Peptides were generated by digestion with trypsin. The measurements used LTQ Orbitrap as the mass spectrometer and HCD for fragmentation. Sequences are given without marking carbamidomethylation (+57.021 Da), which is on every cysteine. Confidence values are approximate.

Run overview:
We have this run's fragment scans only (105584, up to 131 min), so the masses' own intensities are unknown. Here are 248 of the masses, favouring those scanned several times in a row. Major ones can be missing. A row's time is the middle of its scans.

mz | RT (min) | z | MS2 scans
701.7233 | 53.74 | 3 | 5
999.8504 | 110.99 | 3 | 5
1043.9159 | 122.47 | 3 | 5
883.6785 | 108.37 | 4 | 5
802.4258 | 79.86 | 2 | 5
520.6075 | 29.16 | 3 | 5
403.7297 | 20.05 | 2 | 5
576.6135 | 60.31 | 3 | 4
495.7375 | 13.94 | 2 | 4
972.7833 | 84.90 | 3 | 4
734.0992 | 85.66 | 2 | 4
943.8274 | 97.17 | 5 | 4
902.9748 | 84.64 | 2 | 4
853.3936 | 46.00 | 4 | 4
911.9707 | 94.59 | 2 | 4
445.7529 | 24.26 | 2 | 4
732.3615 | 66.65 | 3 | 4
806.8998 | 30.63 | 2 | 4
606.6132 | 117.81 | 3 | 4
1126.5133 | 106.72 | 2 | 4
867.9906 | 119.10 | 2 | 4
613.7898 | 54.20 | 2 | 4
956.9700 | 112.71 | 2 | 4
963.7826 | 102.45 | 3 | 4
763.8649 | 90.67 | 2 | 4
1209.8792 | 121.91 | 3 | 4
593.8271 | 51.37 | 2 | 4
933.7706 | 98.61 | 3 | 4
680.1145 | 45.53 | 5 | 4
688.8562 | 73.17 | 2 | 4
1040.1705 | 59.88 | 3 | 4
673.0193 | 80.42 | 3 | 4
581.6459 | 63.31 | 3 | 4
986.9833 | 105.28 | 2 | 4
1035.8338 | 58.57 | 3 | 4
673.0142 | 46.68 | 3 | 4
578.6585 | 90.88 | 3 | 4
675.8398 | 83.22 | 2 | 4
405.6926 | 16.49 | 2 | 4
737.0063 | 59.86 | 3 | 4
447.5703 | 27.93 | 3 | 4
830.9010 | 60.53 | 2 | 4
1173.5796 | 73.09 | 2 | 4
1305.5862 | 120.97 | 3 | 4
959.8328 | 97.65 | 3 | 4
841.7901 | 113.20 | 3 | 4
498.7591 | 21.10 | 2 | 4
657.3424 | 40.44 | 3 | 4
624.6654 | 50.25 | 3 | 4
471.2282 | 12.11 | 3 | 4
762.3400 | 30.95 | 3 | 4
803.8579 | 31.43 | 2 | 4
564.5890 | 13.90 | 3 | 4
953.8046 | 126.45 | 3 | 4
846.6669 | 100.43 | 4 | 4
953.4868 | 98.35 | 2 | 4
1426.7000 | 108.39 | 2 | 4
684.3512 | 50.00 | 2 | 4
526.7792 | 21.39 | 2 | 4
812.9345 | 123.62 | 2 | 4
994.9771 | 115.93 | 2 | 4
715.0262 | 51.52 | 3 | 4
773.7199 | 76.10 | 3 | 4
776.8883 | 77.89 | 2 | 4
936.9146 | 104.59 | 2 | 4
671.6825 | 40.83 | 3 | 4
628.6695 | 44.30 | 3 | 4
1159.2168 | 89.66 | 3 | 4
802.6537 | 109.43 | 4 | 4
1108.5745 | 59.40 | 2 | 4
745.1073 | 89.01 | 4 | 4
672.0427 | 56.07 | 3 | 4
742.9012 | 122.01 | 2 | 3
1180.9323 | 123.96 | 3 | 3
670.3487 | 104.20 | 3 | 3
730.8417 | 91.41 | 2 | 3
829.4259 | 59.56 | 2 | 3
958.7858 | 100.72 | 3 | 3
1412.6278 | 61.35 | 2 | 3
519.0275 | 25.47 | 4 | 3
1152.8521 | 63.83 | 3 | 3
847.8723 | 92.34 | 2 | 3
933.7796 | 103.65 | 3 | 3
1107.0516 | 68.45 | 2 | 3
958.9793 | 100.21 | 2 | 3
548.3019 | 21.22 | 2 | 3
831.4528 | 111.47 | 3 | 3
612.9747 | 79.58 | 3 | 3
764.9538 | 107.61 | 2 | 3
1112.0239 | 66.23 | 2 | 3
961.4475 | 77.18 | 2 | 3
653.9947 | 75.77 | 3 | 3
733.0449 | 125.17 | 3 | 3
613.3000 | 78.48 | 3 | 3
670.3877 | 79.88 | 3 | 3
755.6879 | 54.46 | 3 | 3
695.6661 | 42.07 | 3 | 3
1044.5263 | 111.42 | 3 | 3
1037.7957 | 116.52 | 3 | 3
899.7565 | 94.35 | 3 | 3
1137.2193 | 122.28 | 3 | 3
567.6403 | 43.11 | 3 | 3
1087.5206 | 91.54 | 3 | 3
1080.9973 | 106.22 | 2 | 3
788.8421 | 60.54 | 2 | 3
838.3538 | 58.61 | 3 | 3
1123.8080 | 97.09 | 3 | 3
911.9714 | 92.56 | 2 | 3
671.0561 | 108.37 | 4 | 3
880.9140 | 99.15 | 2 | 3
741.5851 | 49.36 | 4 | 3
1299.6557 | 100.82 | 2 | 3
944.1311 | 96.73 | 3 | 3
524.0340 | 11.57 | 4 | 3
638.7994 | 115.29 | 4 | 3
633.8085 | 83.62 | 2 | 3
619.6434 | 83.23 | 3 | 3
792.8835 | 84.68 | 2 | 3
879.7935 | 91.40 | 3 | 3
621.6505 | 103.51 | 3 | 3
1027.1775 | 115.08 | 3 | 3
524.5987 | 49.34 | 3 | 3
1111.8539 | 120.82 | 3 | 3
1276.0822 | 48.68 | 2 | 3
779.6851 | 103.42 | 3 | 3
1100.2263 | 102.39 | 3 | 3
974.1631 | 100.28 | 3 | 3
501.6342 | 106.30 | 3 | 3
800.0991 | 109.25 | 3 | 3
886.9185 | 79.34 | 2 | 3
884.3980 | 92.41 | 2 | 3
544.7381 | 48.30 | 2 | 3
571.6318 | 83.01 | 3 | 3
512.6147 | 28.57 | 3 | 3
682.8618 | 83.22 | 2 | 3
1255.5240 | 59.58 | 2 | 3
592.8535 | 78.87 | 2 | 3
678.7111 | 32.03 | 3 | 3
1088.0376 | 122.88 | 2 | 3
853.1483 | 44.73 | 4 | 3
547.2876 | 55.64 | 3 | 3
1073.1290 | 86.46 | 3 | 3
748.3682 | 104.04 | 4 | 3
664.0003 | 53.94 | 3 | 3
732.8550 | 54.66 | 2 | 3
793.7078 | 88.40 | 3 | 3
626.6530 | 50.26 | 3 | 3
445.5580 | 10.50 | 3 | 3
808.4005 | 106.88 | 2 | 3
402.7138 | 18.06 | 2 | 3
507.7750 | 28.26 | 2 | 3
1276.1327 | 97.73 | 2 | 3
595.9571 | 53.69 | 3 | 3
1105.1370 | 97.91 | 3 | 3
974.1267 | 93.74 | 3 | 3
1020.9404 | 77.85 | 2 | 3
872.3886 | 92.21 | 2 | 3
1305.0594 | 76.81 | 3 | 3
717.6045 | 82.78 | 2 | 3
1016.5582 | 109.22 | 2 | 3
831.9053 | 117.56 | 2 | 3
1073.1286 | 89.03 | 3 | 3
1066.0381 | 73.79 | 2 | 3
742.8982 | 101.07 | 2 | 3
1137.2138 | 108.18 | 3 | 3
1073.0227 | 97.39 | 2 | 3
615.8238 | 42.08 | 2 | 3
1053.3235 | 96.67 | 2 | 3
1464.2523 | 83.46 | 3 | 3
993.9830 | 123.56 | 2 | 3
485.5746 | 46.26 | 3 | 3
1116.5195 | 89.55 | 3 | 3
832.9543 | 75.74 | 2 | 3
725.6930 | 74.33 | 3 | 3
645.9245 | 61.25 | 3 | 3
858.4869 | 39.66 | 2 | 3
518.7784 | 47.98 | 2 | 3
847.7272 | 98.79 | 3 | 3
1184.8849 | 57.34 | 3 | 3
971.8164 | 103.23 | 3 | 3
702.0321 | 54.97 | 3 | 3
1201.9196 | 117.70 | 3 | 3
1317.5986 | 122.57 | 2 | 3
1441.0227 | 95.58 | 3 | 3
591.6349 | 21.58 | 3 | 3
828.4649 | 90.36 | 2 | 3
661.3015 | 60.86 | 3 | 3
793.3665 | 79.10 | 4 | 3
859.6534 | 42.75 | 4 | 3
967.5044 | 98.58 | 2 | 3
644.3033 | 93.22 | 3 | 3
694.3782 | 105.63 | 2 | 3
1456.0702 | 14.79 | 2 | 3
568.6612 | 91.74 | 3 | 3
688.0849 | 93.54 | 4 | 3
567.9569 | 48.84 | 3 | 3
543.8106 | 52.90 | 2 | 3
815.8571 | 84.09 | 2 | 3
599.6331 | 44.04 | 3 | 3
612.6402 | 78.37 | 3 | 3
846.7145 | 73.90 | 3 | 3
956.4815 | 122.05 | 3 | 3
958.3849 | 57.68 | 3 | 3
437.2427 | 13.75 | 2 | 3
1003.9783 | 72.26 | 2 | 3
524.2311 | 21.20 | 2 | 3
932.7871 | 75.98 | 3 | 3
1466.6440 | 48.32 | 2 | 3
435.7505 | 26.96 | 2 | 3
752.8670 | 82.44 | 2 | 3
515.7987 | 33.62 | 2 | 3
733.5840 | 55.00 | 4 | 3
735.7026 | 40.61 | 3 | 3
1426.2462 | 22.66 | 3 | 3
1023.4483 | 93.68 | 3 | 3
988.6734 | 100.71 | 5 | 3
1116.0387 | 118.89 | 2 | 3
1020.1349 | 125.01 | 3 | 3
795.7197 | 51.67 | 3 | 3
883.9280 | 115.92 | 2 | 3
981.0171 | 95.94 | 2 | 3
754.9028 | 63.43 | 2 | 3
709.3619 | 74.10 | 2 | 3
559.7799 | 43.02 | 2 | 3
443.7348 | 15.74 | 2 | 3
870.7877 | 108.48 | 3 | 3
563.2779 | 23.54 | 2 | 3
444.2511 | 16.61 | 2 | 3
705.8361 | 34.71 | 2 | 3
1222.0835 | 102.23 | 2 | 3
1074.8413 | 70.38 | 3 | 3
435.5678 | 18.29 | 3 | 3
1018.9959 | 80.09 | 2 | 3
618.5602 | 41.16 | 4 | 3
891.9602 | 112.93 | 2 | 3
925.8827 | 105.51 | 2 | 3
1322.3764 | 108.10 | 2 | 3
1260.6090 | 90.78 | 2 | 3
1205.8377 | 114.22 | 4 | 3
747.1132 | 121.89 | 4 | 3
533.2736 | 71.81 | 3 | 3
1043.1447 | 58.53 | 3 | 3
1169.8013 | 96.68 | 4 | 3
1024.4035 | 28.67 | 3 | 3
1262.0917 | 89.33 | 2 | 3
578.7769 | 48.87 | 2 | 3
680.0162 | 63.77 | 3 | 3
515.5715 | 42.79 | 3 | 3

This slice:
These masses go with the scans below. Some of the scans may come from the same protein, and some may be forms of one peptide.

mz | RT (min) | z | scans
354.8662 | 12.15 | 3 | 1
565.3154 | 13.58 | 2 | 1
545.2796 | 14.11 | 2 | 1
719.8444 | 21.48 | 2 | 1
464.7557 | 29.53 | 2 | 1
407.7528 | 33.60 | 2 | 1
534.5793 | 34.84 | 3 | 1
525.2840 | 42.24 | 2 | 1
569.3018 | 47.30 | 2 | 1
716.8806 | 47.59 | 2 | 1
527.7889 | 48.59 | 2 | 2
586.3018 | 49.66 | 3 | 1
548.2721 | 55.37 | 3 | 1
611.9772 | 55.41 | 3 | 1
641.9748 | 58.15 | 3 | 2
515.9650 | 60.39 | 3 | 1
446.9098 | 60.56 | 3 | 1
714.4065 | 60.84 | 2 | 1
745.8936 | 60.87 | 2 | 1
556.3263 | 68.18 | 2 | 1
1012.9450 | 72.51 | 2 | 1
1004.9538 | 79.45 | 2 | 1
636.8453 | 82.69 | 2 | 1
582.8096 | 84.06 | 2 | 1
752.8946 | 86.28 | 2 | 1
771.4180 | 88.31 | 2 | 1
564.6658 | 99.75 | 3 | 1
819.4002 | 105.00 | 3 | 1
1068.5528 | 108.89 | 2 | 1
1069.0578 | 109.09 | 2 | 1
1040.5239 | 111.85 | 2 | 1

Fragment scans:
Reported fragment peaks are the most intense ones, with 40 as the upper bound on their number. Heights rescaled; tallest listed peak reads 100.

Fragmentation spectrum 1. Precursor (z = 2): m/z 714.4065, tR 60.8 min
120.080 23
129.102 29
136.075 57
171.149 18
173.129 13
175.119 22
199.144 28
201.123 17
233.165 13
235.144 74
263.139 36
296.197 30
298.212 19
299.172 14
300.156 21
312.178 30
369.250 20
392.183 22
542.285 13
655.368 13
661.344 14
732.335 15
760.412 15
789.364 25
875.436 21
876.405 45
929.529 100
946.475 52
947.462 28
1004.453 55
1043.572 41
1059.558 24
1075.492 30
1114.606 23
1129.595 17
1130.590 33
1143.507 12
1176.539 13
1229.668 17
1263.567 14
Fragment ions:
* 175.119 = y1 +R
* 661.344 = y5
* 760.412 = y6 +V
* 875.436 = y7 +D
* 946.475 = y8 +A
* 1059.558 = y9 +I
* 1130.590 = y10 +A
* 1229.668 = y11 +V
* 199.144 = b2 +VV
* 298.212 = b3 +V
* 369.250 = b4 +A
* 171.149 = a2
* 300.156 = internal IAD
* 136.075 = immonium Y
Rank 1: VVVAIADVSHYVR (near certain)
Likely also present: YVELFLNSTAGASGGAYEHR [z=3] - b2 263.139, y2 312.178, b3 392.183, y7 789.364, y10 1004.453, y11 1075.492, y12 1176.539, y13 1263.567

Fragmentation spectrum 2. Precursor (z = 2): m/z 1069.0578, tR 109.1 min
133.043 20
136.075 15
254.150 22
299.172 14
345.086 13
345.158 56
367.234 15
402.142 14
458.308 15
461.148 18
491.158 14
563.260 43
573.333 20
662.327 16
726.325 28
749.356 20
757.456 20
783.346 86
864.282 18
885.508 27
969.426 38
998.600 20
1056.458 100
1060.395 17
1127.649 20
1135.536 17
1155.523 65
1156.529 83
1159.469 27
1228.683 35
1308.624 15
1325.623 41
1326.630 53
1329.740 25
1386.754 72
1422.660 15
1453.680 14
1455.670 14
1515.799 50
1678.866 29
Fragment ions:
* 458.308 = y4
* 573.333 = y5 +D
* 757.456 = y7 +AL
* 885.508 = y8 +Q
* 998.600 = y9 +I
* 1127.649 = y10 +E
* 1228.683 = y11 +T
* 1329.740 = y12 +T
* 1386.754 = y13 +G
* 1515.799 = y14 +E
* 1678.866 = y15 +Y
* 345.158 = b3 +IAC
* 133.043 = immonium C(cam)
* 136.075 = immonium Y
Rank 1: IACLYEGTTEIQALDLLGR selected as M+1 (near certain)

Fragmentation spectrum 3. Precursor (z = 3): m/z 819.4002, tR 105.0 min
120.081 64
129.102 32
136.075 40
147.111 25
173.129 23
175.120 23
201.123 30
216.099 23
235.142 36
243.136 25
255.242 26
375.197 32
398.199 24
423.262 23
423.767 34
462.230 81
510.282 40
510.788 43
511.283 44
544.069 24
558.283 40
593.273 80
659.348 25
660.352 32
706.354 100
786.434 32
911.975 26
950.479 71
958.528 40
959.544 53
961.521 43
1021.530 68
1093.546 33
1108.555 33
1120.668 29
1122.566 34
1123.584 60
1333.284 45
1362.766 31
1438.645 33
Fragment ions:
* 175.120 = y1 +R
* 375.197 = y3 +AE
* 462.230 = y4 +S
* 593.273 = y5 +M
* 706.354 = y6 +L
* 950.479 = y8 +ML
* 1021.530 = y9 +A
* 1108.555 = y10 +S
* 1438.645 = y14
* 216.099 = b3 +GGT
* 558.283 = b7
* 659.348 = b8 +T
* 398.199 = b5-H2O
* 660.352 = b8 isotope
Rank 1: GGTVTAATSSALSDGASAMLLMSAER selected as M+1 (very likely)

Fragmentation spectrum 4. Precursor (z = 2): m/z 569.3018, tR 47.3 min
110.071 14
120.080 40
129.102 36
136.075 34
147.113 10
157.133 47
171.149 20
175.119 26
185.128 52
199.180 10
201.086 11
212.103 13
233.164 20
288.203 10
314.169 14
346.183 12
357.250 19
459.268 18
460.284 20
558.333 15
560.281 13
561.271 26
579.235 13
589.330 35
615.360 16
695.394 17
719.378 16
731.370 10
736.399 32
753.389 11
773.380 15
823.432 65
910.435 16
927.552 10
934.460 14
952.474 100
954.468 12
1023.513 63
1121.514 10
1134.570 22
Fragment ions:
* 175.119 = y1 +R
* 288.203 = y2 +L
* 460.284 = y4 +TA
* 589.330 = y5 +E
* 736.399 = y6 +F
* 823.432 = y7 +S
* 952.474 = y8 +E
* 1023.513 = y9 +A
* 185.128 = b2 +IA
* 314.169 = b3 +E
* 719.378 = y6-NH3
* 934.460 = y8-H2O
* 157.133 = a2
* 201.086 = internal AE
* 120.080 = immonium F
Rank 1: IAESFETALR selected as M+1 (near certain)

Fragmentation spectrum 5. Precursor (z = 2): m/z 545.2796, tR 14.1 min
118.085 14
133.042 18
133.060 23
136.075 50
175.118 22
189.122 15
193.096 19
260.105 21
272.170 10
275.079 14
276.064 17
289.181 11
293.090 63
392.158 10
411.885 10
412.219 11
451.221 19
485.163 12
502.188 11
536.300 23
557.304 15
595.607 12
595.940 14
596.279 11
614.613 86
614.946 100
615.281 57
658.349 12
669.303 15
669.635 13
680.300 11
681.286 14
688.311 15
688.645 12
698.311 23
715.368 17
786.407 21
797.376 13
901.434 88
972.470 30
Fragment ions:
* 118.085 = y1 +V
* 189.122 = y2 +A
* 557.304 = b5
* 658.349 = b6 +T
* 715.368 = b7 +G
* 786.407 = b8 +A
* 901.434 = b9 +D
* 451.221 = b9(2+)
* 972.470 = b10 +A
Rank 1: IRTGETGADAV (near certain)

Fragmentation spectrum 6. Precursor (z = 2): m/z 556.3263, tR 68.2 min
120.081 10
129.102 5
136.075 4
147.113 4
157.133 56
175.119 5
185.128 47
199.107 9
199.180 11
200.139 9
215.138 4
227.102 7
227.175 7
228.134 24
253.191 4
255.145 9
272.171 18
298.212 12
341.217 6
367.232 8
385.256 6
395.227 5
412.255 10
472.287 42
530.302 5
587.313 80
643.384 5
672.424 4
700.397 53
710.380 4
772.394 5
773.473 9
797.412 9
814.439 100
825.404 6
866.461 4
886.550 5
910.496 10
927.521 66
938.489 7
Fragment ions:
* 175.119 = y1 +R
* 272.171 = y2 +P
* 385.256 = y3 +L
* 472.287 = y4 +S
* 587.313 = y5 +D
* 700.397 = y6 +I
* 814.439 = y7 +N
* 927.521 = y8 +L
* 185.128 = b2 +AL
* 298.212 = b3 +L
* 412.255 = b4 +N
* 255.145 = y2-NH3
* 797.412 = y7-NH3
* 910.496 = y8-NH3
* 395.227 = b4-NH3
* 157.133 = a2
* 199.180 = internal LL-CO
* 200.139 = internal LN-CO
* 227.175 = internal LL
* 228.134 = internal LN
* 341.217 = internal LLN
Rank 1: ALLNIDSLPR (near certain)

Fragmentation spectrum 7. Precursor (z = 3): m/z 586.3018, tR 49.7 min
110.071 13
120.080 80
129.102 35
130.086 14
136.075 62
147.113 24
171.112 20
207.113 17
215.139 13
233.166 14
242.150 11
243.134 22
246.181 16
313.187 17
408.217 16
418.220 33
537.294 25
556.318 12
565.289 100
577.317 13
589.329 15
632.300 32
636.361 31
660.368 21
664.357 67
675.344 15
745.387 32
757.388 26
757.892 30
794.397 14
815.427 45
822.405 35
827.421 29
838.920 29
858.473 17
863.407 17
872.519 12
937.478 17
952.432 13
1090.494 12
Fragment ions:
* 147.113 = y1 +K
* 952.432 = y9
* 822.405 = y16(2+)
* 171.112 = b2 +LG
* 129.102 = y1-H2O
* 130.086 = y1-NH3
* 675.344 = y6-H2O
* 537.294 = b6-H2O
* 110.071 = immonium H
* 120.080 = immonium F
Rank 1: LGGEVVLHGDSFDVANK (very likely)

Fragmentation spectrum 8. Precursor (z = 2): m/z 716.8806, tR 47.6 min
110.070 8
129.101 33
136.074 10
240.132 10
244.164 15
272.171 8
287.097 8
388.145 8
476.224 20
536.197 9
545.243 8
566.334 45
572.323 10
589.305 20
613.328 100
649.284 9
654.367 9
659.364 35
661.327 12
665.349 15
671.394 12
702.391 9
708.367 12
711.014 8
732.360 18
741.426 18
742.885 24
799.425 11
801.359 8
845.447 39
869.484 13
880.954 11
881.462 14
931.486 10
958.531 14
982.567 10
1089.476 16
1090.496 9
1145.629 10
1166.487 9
Fragment ions:
* 272.171 = y2 +PR
* 572.323 = y5 +GSR
* 671.394 = y6 +V
* 566.334 = y10(2+)
* 659.364 = y12(2+) +AD
* 536.197 = b5
* 649.284 = b6 +L
* 654.367 = y6-NH3
* 708.367 = p-NH3(2+)
* 136.074 = immonium Y
Rank 1: DADYALLVGSRPR (near certain)

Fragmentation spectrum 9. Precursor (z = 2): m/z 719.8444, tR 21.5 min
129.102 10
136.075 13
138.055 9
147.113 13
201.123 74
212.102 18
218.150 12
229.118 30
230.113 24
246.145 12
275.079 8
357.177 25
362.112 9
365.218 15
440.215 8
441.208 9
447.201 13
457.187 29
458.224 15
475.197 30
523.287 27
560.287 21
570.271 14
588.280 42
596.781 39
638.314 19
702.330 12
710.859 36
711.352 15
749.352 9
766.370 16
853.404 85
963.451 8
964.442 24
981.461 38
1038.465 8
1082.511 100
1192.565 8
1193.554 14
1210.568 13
Fragment ions:
* 147.113 = y1 +K
* 218.150 = y2 +A
* 365.218 = y3 +F
* 523.287 = y5 +GT
* 638.314 = y6 +D
* 766.370 = y7 +Q
* 853.404 = y8 +S
* 981.461 = y9 +Q
* 1082.511 = y10 +T
* 1210.568 = y11 +Q
* 229.118 = b2 +DL
* 357.177 = b3 +Q
* 458.224 = b4 +T
* 129.102 = y1-H2O
* 749.352 = y7-NH3
* 963.451 = y9-H2O
* 964.442 = y9-NH3
* 1192.565 = y11-H2O
* 596.781 = y11-H2O(2+)
* 440.215 = b4-H2O
* 201.123 = a2
* 212.102 = internal QT-H2O
* 230.113 = internal QT
Rank 1: DLQTQSQDGTFAK (near certain)

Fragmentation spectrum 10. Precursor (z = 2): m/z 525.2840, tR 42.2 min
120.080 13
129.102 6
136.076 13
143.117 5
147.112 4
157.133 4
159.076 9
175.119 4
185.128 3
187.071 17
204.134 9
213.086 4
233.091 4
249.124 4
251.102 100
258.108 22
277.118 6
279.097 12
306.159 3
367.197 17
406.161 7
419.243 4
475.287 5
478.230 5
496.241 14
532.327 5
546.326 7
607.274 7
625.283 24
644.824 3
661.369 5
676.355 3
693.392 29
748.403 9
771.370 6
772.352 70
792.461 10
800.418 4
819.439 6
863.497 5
Fragment ions:
* 147.112 = y1 +K
* 475.287 = y5
* 546.326 = y6 +A
* 693.392 = y7 +F
* 792.461 = y8 +V
* 863.497 = y9 +A
* 187.071 = b2 +DA
* 258.108 = b3 +A
* 129.102 = y1-H2O
* 159.076 = a2
* 120.080 = immonium F
Rank 1: DAAVFASGALK (near certain)
Likely also present: DYFEEYGK [z=2] - y2 204.134, b2 279.097, y3 367.197, y4 496.241, y5 625.283, y6 772.352

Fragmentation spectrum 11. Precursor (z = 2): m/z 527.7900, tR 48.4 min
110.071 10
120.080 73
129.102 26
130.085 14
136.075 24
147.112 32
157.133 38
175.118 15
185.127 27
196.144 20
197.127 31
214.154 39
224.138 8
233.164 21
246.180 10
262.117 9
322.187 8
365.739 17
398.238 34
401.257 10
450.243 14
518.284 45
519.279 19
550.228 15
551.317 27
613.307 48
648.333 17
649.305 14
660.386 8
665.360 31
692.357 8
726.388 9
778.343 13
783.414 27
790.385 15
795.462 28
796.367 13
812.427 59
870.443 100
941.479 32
Fragment ions:
* 175.118 = y1 +R
* 322.187 = y2 +F
* 450.243 = y3 +Q
* 613.307 = y4 +Y
* 726.388 = y5 +L
* 783.414 = y6 +G
* 870.443 = y7 +S
* 941.479 = y8 +A
* 185.127 = b2 +LA
* 157.133 = a2
* 120.080 = immonium F
* 136.075 = immonium Y
Rank 1: LASGLYQFR (near certain)

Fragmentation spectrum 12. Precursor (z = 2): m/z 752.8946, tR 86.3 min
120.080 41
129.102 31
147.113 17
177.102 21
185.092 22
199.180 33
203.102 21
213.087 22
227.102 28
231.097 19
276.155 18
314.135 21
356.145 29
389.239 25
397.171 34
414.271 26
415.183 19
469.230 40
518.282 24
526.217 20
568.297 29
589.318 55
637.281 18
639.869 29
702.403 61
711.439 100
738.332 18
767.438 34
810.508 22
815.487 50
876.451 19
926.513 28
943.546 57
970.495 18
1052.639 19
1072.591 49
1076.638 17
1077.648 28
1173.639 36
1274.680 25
Fragment ions:
* 147.113 = y1 +K
* 276.155 = y2 +E
* 389.239 = y3 +I
* 518.282 = y4 +E
* 589.318 = y5 +A
* 702.403 = y6 +L
* 815.487 = y7 +L
* 943.546 = y8 +Q
* 1072.591 = y9 +E
* 1173.639 = y10 +T
* 1274.680 = y11 +T
* 231.097 = b2 +ET
* 129.102 = y1-H2O
* 926.513 = y8-NH3
* 213.087 = b2-H2O
* 314.135 = b3-H2O
* 415.183 = b4-H2O
* 203.102 = a2
Rank 1: ETTTEQLLAEIEK (near certain)

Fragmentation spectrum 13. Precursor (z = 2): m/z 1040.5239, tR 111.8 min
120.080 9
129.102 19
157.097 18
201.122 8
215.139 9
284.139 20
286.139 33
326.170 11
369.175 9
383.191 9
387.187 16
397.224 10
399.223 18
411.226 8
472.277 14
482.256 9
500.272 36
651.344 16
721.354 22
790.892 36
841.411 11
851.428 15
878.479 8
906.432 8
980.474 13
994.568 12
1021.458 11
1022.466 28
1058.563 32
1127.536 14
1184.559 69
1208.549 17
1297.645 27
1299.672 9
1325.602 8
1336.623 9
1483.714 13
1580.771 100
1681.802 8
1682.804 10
Fragment ions:
* 651.344 = y5
* 851.428 = y7 +AE
* 980.474 = y8 +E
* 1127.536 = y9 +F
* 1184.559 = y10 +G
* 1297.645 = y11 +L
* 1483.714 = y12 +W
* 1580.771 = y13 +P
* 790.892 = y13(2+)
* 1681.802 = y14 +T
* 841.411 = y14(2+)
* 157.097 = b2 +GV
* 286.139 = b3 +E
* 399.223 = b4 +L
* 500.272 = b5 +T
* 482.256 = b5-H2O
* 878.479 = b8-H2O
* 129.102 = a2
* 472.277 = a5
* 215.139 = internal LT
* 284.139 = internal PW
* 397.224 = internal PWL
* 120.080 = immonium F
* 1682.804 = y14 isotope
Rank 1: GVELTPWLGFEAEYNQVK (near certain)

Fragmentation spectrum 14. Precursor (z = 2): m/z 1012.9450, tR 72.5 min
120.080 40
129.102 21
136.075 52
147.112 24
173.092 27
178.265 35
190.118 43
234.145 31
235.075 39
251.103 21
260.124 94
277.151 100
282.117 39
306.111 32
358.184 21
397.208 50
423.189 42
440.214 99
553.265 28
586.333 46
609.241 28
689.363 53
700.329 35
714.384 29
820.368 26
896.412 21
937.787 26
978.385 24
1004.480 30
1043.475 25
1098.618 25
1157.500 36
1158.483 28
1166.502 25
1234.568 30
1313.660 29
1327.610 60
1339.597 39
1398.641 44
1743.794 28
Fragment ions:
* 147.112 = y1 +K
* 553.265 = y4 +YNE
* 700.329 = y5 +F
* 1157.500 = y9
* 1327.610 = y11 +GL
* 1398.641 = y12 +A
* 235.075 = b2 +SM(+15.99)
* 306.111 = b3 +A
* 129.102 = y1-H2O
* 609.241 = b6-H2O
* 120.080 = immonium F
* 136.075 = immonium Y
Rank 1: SM(+15.99)ATGYAGLDNDLFYNEK (very likely)

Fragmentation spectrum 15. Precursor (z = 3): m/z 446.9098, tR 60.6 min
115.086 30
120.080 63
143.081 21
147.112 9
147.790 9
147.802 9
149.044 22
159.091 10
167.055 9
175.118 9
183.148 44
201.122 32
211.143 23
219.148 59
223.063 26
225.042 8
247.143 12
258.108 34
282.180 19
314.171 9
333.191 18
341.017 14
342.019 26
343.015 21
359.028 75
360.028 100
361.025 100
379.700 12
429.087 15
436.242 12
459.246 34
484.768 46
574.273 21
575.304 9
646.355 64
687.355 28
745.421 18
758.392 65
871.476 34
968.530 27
Fragment ions:
* 175.118 = y1 +R
* 459.246 = y3 +HF
* 574.273 = y4 +D
* 687.355 = y5 +I
* 758.392 = y6 +A
* 379.700 = y6(2+)
* 871.476 = y7 +L
* 436.242 = y7(2+)
* 968.530 = y8 +P
* 484.768 = y8(2+)
* 143.081 = b2 +AA
* 258.108 = b3 +D
* 115.086 = a2
* 282.180 = internal PLA
* 120.080 = immonium F
Rank 1: AADIPLAIDHFR (near certain)

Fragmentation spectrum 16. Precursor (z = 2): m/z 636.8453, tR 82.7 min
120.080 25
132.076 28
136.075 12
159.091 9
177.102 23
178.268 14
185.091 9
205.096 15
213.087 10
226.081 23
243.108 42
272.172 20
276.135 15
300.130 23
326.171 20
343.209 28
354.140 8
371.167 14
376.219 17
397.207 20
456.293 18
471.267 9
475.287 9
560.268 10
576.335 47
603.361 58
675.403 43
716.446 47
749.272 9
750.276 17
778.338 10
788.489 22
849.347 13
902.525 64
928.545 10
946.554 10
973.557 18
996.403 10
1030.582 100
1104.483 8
Fragment ions:
* 272.172 = y2 +PR
* 343.209 = y3 +A
* 456.293 = y4 +I
* 603.361 = y5 +F
* 716.446 = y6 +L
* 902.525 = y7 +W
* 973.557 = y8 +A
* 1030.582 = y9 +G
* 243.108 = b2 +NQ
* 300.130 = b3 +G
* 371.167 = b4 +A
* 226.081 = b2-NH3
* 354.140 = b4-NH3
* 120.080 = immonium F
* 159.091 = immonium W
Rank 1: NQGAWLFIAPR (near certain)

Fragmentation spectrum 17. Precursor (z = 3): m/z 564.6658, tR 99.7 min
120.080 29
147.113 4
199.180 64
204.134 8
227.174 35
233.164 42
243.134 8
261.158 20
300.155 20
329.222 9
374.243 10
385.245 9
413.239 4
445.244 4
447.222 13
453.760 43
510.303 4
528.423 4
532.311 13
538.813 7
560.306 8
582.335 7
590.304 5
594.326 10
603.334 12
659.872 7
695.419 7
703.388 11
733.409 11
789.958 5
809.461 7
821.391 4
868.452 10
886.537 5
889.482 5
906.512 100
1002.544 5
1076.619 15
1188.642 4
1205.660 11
Fragment ions:
* 147.113 = y1 +K
* 204.134 = y2 +G
* 582.335 = y5 +QHL
* 695.419 = y6 +L
* 809.461 = y7 +N
* 906.512 = y8 +P
* 453.760 = y8(2+)
* 510.303 = y9(2+) +L
* 1076.619 = y10 +G
* 538.813 = y10(2+)
* 1205.660 = y11 +E
* 603.334 = y11(2+)
* 659.872 = y12(2+) +L
* 733.409 = y13(2+) +F
* 789.958 = y14(2+) +L
* 227.174 = b2 +IL
* 374.243 = b3 +F
* 889.482 = y8-NH3
* 445.244 = y8-NH3(2+)
* 1188.642 = y11-NH3
* 594.326 = y11-H2O(2+)
* 199.180 = a2
* 233.164 = internal LF-CO
* 243.134 = internal LE
* 261.158 = internal LF
* 300.155 = internal LEG
* 413.239 = internal LEGL
* 447.222 = internal FLEG
* 590.304 = internal PNLQH
* 703.388 = internal PNLQHL
* 120.080 = immonium F
Rank 1: ILFLEGLPNLQHLGK (near certain)

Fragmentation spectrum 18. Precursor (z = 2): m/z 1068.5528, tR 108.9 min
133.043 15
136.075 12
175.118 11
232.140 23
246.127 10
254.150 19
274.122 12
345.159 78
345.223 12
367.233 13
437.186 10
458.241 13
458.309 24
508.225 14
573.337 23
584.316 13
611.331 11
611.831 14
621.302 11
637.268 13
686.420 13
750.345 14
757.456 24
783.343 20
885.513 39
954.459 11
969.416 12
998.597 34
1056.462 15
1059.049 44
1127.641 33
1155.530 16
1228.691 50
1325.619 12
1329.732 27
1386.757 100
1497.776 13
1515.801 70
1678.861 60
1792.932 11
Fragment ions:
* 175.118 = y1 +R
* 232.140 = y2 +G
* 345.223 = y3 +L
* 458.309 = y4 +L
* 573.337 = y5 +D
* 686.420 = y6 +L
* 757.456 = y7 +A
* 885.513 = y8 +Q
* 998.597 = y9 +I
* 1127.641 = y10 +E
* 1228.691 = y11 +T
* 1329.732 = y12 +T
* 1386.757 = y13 +G
* 1515.801 = y14 +E
* 1678.861 = y15 +Y
* 345.159 = b3 +IAC
* 458.241 = b4 +L
* 621.302 = b5 +Y
* 750.345 = b6 +E
* 1497.776 = y14-H2O
* 246.127 = internal CL-CO
* 274.122 = internal CL
* 437.186 = internal CLY
* 508.225 = internal ACLY
* 133.043 = immonium C(cam)
* 136.075 = immonium Y
Rank 1: IACLYEGTTEIQALDLLGR (near certain)

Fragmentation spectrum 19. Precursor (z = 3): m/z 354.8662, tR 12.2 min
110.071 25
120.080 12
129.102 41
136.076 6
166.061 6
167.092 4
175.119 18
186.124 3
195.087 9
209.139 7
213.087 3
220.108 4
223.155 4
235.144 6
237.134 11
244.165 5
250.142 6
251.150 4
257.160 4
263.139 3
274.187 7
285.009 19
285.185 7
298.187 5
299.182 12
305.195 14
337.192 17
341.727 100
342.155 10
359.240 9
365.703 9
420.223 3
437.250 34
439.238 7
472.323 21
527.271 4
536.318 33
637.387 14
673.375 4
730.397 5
Fragment ions:
* 175.119 = y1 +R
* 274.187 = y2 +V
* 437.250 = y3 +Y
* 536.318 = y4 +V
* 673.375 = y5 +H
* 337.192 = y5(2+)
* 730.397 = y6 +G
* 365.703 = y6(2+)
* 439.238 = y7(2+) +F
* 186.124 = b2 +GK
* 527.271 = b5 +FGH
* 257.160 = y2-NH3
* 420.223 = y3-NH3
* 305.195 = a3
* 342.155 = internal FGH
* 110.071 = immonium H
* 120.080 = immonium F
* 136.076 = immonium Y
Rank 1: GKFGHVYVR (near certain)

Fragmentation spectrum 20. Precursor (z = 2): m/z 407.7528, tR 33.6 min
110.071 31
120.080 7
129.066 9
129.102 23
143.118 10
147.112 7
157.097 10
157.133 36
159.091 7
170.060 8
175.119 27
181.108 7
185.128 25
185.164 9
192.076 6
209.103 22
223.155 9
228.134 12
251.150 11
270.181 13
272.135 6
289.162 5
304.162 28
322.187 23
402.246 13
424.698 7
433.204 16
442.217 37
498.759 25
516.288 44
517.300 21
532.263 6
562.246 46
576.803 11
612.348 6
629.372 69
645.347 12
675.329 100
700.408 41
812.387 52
Fragment ions:
* 175.119 = y1 +R
* 289.162 = y2 +N
* 402.246 = y3 +L
* 516.288 = y4 +N
* 629.372 = y5 +L
* 700.408 = y6 +A
* 185.128 = b2 +LA
* 272.135 = y2-NH3
* 612.348 = y5-NH3
* 157.133 = a2
Rank 1: LALNLNR selected as M+1 (near certain)

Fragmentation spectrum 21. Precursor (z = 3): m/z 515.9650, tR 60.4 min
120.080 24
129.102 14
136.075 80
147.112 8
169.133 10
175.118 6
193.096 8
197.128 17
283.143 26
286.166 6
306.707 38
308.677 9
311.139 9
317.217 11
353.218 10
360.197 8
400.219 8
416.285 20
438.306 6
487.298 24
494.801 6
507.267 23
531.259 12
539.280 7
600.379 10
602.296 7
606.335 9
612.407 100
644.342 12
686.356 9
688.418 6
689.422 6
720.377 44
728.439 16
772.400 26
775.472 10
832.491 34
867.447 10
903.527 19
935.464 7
Fragment ions:
* 147.112 = y1 +K
* 317.217 = y3 +GI
* 416.285 = y4 +V
* 612.407 = y6 +PV
* 306.707 = y6(2+)
* 775.472 = y7 +Y
* 832.491 = y8 +G
* 903.527 = y9 +A
* 129.102 = y1-H2O
* 507.267 = b10-H2O(2+)
* 606.335 = b12-H2O(2+)
* 169.133 = internal PV-CO
* 197.128 = internal PV
* 353.218 = internal PVVG
* 136.075 = immonium Y
Rank 1: MKNGVLAGYPVVGIK (near certain)

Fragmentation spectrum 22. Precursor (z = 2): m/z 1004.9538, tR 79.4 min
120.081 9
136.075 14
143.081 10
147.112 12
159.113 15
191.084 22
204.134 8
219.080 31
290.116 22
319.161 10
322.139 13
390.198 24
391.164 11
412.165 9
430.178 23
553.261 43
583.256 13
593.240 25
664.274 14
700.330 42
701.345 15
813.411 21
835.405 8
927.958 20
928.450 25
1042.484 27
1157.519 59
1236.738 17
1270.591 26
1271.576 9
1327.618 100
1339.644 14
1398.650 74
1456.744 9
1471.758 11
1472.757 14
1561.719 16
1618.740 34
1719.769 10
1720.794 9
Relative to scan 14, this peptide measures about 15.98 Da lighter. The peaks in common include scan 14's y1, y4, y5, y9, y11 and y12.
Fragment ions:
* 147.112 = y1 +K
* 390.198 = y3 +NE
* 553.261 = y4 +Y
* 700.330 = y5 +F
* 813.411 = y6 +L
* 928.450 = y7 +D
* 1042.484 = y8 +N
* 1157.519 = y9 +D
* 1270.591 = y10 +L
* 1327.618 = y11 +G
* 1398.650 = y12 +A
* 1561.719 = y13 +Y
* 1618.740 = y14 +G
* 219.080 = b2 +SM
* 290.116 = b3 +A
* 391.164 = b4 +T
* 430.178 = b5-H2O
* 593.240 = b6-H2O
* 664.274 = b7-H2O
* 191.084 = a2
* 322.139 = internal TGY
* 120.081 = immonium F
* 136.075 = immonium Y
Rank 1: SMATGYAGLDNDLFYNEK (near certain)

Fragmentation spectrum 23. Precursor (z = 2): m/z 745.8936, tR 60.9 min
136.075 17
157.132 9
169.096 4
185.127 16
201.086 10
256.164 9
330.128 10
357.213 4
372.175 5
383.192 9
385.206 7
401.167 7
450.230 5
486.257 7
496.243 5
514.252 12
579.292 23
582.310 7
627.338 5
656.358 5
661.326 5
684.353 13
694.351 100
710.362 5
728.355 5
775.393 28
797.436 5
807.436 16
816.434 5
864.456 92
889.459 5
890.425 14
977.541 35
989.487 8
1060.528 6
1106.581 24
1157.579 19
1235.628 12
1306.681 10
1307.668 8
Fragment ions:
* 496.243 = y4
* 694.351 = y6 +PT
* 807.436 = y7 +L
* 864.456 = y8 +G
* 977.541 = y9 +L
* 1106.581 = y10 +E
* 1235.628 = y11 +E
* 1306.681 = y12 +A
* 185.127 = b2 +LA
* 256.164 = b3 +A
* 385.206 = b4 +E
* 514.252 = b5 +E
* 627.338 = b6 +L
* 684.353 = b7 +G
* 797.436 = b8 +L
* 579.292 = y5-H2O
* 157.132 = a2
* 357.213 = a4
* 486.257 = a5
* 656.358 = a7
* 201.086 = internal AE
* 330.128 = internal AEE
* 372.175 = internal EEL
* 401.167 = internal AAEE
* 136.075 = immonium Y
Rank 1: LAAEELGLPTSAYR (near certain)

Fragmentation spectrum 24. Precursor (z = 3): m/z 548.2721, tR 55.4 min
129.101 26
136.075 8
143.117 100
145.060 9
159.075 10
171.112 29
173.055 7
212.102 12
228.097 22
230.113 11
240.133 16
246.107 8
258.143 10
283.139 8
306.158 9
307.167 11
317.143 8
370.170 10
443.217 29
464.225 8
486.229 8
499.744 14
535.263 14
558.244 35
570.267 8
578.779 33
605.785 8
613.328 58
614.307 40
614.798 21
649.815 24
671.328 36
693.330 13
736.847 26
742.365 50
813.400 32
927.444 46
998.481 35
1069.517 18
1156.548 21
Fragment ions:
* 306.158 = y2 +MR
* 443.217 = y3 +H
* 558.244 = y4 +D
* 671.328 = y5 +I
* 742.365 = y6 +A
* 813.400 = y7 +A
* 927.444 = y8 +N
* 464.225 = y8(2+)
* 998.481 = y9 +A
* 499.744 = y9(2+)
* 1069.517 = y10 +A
* 535.263 = y10(2+)
* 1156.548 = y11 +S
* 578.779 = y11(2+)
* 649.815 = y13(2+) +AA
* 693.330 = y14(2+) +S
* 736.847 = y15(2+) +S
* 171.112 = b2 +GL
* 258.143 = b3 +S
* 570.267 = y11-NH3(2+)
* 605.785 = y12-NH3(2+)
* 240.133 = b3-H2O
* 143.117 = a2
* 159.075 = internal SA
* 212.102 = internal SAA-H2O
* 228.097 = internal SSA-H2O
* 230.113 = internal SAA
* 246.107 = internal SSA
* 317.143 = internal SSAA
Rank 1: GLSSAASAANAAIDHMR (near certain)

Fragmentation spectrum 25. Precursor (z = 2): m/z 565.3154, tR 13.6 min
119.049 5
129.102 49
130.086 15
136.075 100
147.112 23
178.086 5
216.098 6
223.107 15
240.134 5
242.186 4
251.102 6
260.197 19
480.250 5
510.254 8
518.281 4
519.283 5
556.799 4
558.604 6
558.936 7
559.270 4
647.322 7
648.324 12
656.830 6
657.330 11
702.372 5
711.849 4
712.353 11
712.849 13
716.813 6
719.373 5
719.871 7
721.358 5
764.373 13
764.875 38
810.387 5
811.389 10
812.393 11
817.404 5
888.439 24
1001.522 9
Fragment ions:
* 147.112 = y1 +K
* 702.372 = y7
* 817.404 = y8 +D
* 888.439 = y9 +A
* 1001.522 = y10 +I
* 242.186 = b2 +KI
* 129.102 = y1-H2O
* 130.086 = y1-NH3
* 556.799 = p-NH3(2+)
Rank 1: KIADGLNAAEK (near certain)

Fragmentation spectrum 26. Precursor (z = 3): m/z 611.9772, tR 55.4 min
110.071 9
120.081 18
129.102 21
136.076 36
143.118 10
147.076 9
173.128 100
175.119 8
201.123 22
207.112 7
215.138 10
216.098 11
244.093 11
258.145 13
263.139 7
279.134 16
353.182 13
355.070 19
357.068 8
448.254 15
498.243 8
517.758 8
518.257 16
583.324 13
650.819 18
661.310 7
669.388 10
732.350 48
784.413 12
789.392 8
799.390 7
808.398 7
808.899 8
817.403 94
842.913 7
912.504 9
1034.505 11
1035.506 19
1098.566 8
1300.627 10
Fragment ions:
* 175.119 = y1 +R
* 669.388 = y5
* 784.413 = y6 +D
* 912.504 = y7 +K
* 1098.566 = y9 +AD
* 1300.627 = y11 +SD
* 650.819 = y11(2+)
* 732.350 = y12(2+) +Y
* 817.403 = y14(2+) +GI
* 201.123 = b2 +TV
* 258.145 = b3 +G
* 808.398 = y14-H2O(2+)
* 173.128 = a2
* 110.071 = immonium H
* 136.076 = immonium Y
* 808.899 = y14-H2O(2+) isotope
Rank 1: TVGIYSDADKDLMHLR (near certain)

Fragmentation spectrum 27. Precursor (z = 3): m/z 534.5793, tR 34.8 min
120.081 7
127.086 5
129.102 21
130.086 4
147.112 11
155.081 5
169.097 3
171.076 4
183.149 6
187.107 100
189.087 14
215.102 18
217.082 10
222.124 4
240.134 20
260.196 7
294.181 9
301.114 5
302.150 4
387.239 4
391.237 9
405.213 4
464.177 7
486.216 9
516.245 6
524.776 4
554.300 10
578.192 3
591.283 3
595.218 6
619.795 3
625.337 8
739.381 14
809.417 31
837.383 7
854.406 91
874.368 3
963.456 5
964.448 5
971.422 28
Fragment ions:
* 147.112 = y1 +K
* 874.368 = y7
* 971.422 = y8 +P
* 486.216 = y8(2+)
* 591.283 = y10(2+) +PL
* 619.795 = y11(2+) +G
* 217.082 = b2 +SE
* 129.102 = y1-H2O
* 130.086 = y1-NH3
* 189.087 = a2
* 120.081 = immonium F
Rank 1: SEFGPLPDQSMHEK (very likely)
Likely also present: DVDNAYMIK [z=2] - b2 215.102, y2 260.196, y3 391.237, y4 554.300, y5 625.337, y6 739.381, y7 854.406

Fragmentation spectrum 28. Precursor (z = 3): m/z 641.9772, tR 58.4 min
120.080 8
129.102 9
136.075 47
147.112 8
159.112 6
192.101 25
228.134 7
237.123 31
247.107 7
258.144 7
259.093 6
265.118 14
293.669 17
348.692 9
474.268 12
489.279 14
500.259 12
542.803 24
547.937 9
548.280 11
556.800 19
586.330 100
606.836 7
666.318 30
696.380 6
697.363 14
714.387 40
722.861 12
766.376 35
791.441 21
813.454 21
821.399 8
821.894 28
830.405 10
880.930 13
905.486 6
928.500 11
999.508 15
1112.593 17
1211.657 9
Fragment ions:
* 147.112 = y1 +K
* 474.268 = y4 +AQQ
* 791.441 = y7 +GFI
* 928.500 = y8 +H
* 666.318 = y11(2+) +GCW
* 722.861 = y12(2+) +L
* 766.376 = y13(2+) +S
* 830.405 = y14(2+) +Q
* 880.930 = y15(2+) +T
* 265.118 = b2 +YT
* 129.102 = y1-H2O
* 258.144 = y2-NH3
* 821.399 = y14-H2O(2+)
* 821.894 = y14-NH3(2+)
* 247.107 = b2-H2O
* 237.123 = a2
* 120.080 = immonium F
* 136.075 = immonium Y
Rank 1: YTQSLGCWHGFIAQQK (near certain)

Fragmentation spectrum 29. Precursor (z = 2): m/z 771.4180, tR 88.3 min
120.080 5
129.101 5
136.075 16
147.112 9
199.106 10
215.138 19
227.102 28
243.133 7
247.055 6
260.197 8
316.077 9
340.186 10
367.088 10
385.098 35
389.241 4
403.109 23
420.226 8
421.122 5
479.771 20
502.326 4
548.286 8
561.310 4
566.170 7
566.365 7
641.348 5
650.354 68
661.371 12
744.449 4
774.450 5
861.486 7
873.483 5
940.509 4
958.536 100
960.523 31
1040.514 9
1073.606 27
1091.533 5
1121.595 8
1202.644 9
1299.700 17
Fragment ions:
* 147.112 = y1 +K
* 260.197 = y2 +I
* 389.241 = y3 +E
* 502.326 = y4 +I
* 744.449 = y6 +EI
* 873.483 = y7 +E
* 960.523 = y8 +S
* 1073.606 = y9 +I
* 1202.644 = y10 +E
* 1299.700 = y11 +P
* 650.354 = y11(2+)
* 243.133 = b2 +EI
* 340.186 = b3 +P
* 1040.514 = b9
* 129.101 = y1-H2O
* 641.348 = y11-H2O(2+)
* 215.138 = a2
* 199.106 = internal PE-CO
* 227.102 = internal PE
Rank 1: EIPEISEEIIEIK (near certain)

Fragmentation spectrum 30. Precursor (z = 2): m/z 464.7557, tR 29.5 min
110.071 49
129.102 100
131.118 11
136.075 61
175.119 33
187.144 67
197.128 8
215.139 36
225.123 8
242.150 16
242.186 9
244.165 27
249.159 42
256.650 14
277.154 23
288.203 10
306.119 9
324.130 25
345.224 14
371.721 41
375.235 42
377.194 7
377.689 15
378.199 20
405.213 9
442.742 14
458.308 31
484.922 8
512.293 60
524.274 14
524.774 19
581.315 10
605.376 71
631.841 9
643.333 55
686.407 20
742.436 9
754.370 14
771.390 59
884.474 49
Fragment ions:
* 175.119 = y1 +R
* 288.203 = y2 +I
* 345.224 = y3 +G
* 458.308 = y4 +I
* 605.376 = y5 +F
* 742.436 = y6 +H
* 371.721 = y6(2+)
* 324.130 = b3 +DAH
* 306.119 = b3-H2O
* 110.071 = immonium H
Rank 1: DAHFIGIR (near certain)

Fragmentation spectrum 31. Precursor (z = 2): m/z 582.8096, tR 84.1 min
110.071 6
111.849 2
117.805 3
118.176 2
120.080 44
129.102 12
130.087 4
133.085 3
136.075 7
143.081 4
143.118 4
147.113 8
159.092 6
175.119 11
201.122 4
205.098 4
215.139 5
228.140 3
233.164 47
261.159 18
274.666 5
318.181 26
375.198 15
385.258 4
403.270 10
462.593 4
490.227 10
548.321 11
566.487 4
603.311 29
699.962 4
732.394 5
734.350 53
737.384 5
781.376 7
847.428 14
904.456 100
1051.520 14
Fragment ions:
* 175.119 = y1 +R
* 375.198 = y3 +AE
* 490.227 = y4 +D
* 603.311 = y5 +I
* 734.350 = y6 +M
* 847.428 = y7 +L
* 904.456 = y8 +G
* 1051.520 = y9 +F
* 261.159 = b2 +LF
* 318.181 = b3 +G
* 233.164 = a2
* 205.098 = internal FG
* 120.080 = immonium F
Rank 1: LFGLMIDAER (near certain)

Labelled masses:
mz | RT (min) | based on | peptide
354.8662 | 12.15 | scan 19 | GKFGHVYVR
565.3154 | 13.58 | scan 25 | KIADGLNAAEK
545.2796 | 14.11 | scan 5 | IRTGETGADAV
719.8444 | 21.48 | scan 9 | DLQTQSQDGTFAK
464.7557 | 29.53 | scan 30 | DAHFIGIR
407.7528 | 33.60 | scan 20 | LALNLNR selected as M+1
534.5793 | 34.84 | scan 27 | SEFGPLPDQSMHEK
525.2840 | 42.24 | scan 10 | DAAVFASGALK
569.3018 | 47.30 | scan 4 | IAESFETALR selected as M+1
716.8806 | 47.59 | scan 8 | DADYALLVGSRPR
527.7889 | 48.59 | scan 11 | LASGLYQFR
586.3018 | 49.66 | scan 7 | LGGEVVLHGDSFDVANK
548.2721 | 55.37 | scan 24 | GLSSAASAANAAIDHMR
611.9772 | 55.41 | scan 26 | TVGIYSDADKDLMHLR
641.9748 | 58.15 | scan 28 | YTQSLGCWHGFIAQQK
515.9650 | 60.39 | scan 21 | MKNGVLAGYPVVGIK
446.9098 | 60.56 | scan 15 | AADIPLAIDHFR
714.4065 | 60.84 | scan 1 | VVVAIADVSHYVR
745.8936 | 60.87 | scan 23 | LAAEELGLPTSAYR
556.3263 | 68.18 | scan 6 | ALLNIDSLPR
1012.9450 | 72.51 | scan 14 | SM(+15.99)ATGYAGLDNDLFYNEK
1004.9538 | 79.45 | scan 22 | SMATGYAGLDNDLFYNEK
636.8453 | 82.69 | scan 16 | NQGAWLFIAPR
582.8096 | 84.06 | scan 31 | LFGLMIDAER
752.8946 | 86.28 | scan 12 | ETTTEQLLAEIEK
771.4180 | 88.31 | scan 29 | EIPEISEEIIEIK
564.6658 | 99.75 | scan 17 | ILFLEGLPNLQHLGK
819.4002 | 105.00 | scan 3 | GGTVTAATSSALSDGASAMLLMSAER selected as M+1
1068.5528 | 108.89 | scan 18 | IACLYEGTTEIQALDLLGR
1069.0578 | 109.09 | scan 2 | IACLYEGTTEIQALDLLGR selected as M+1
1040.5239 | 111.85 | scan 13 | GVELTPWLGFEAEYNQVK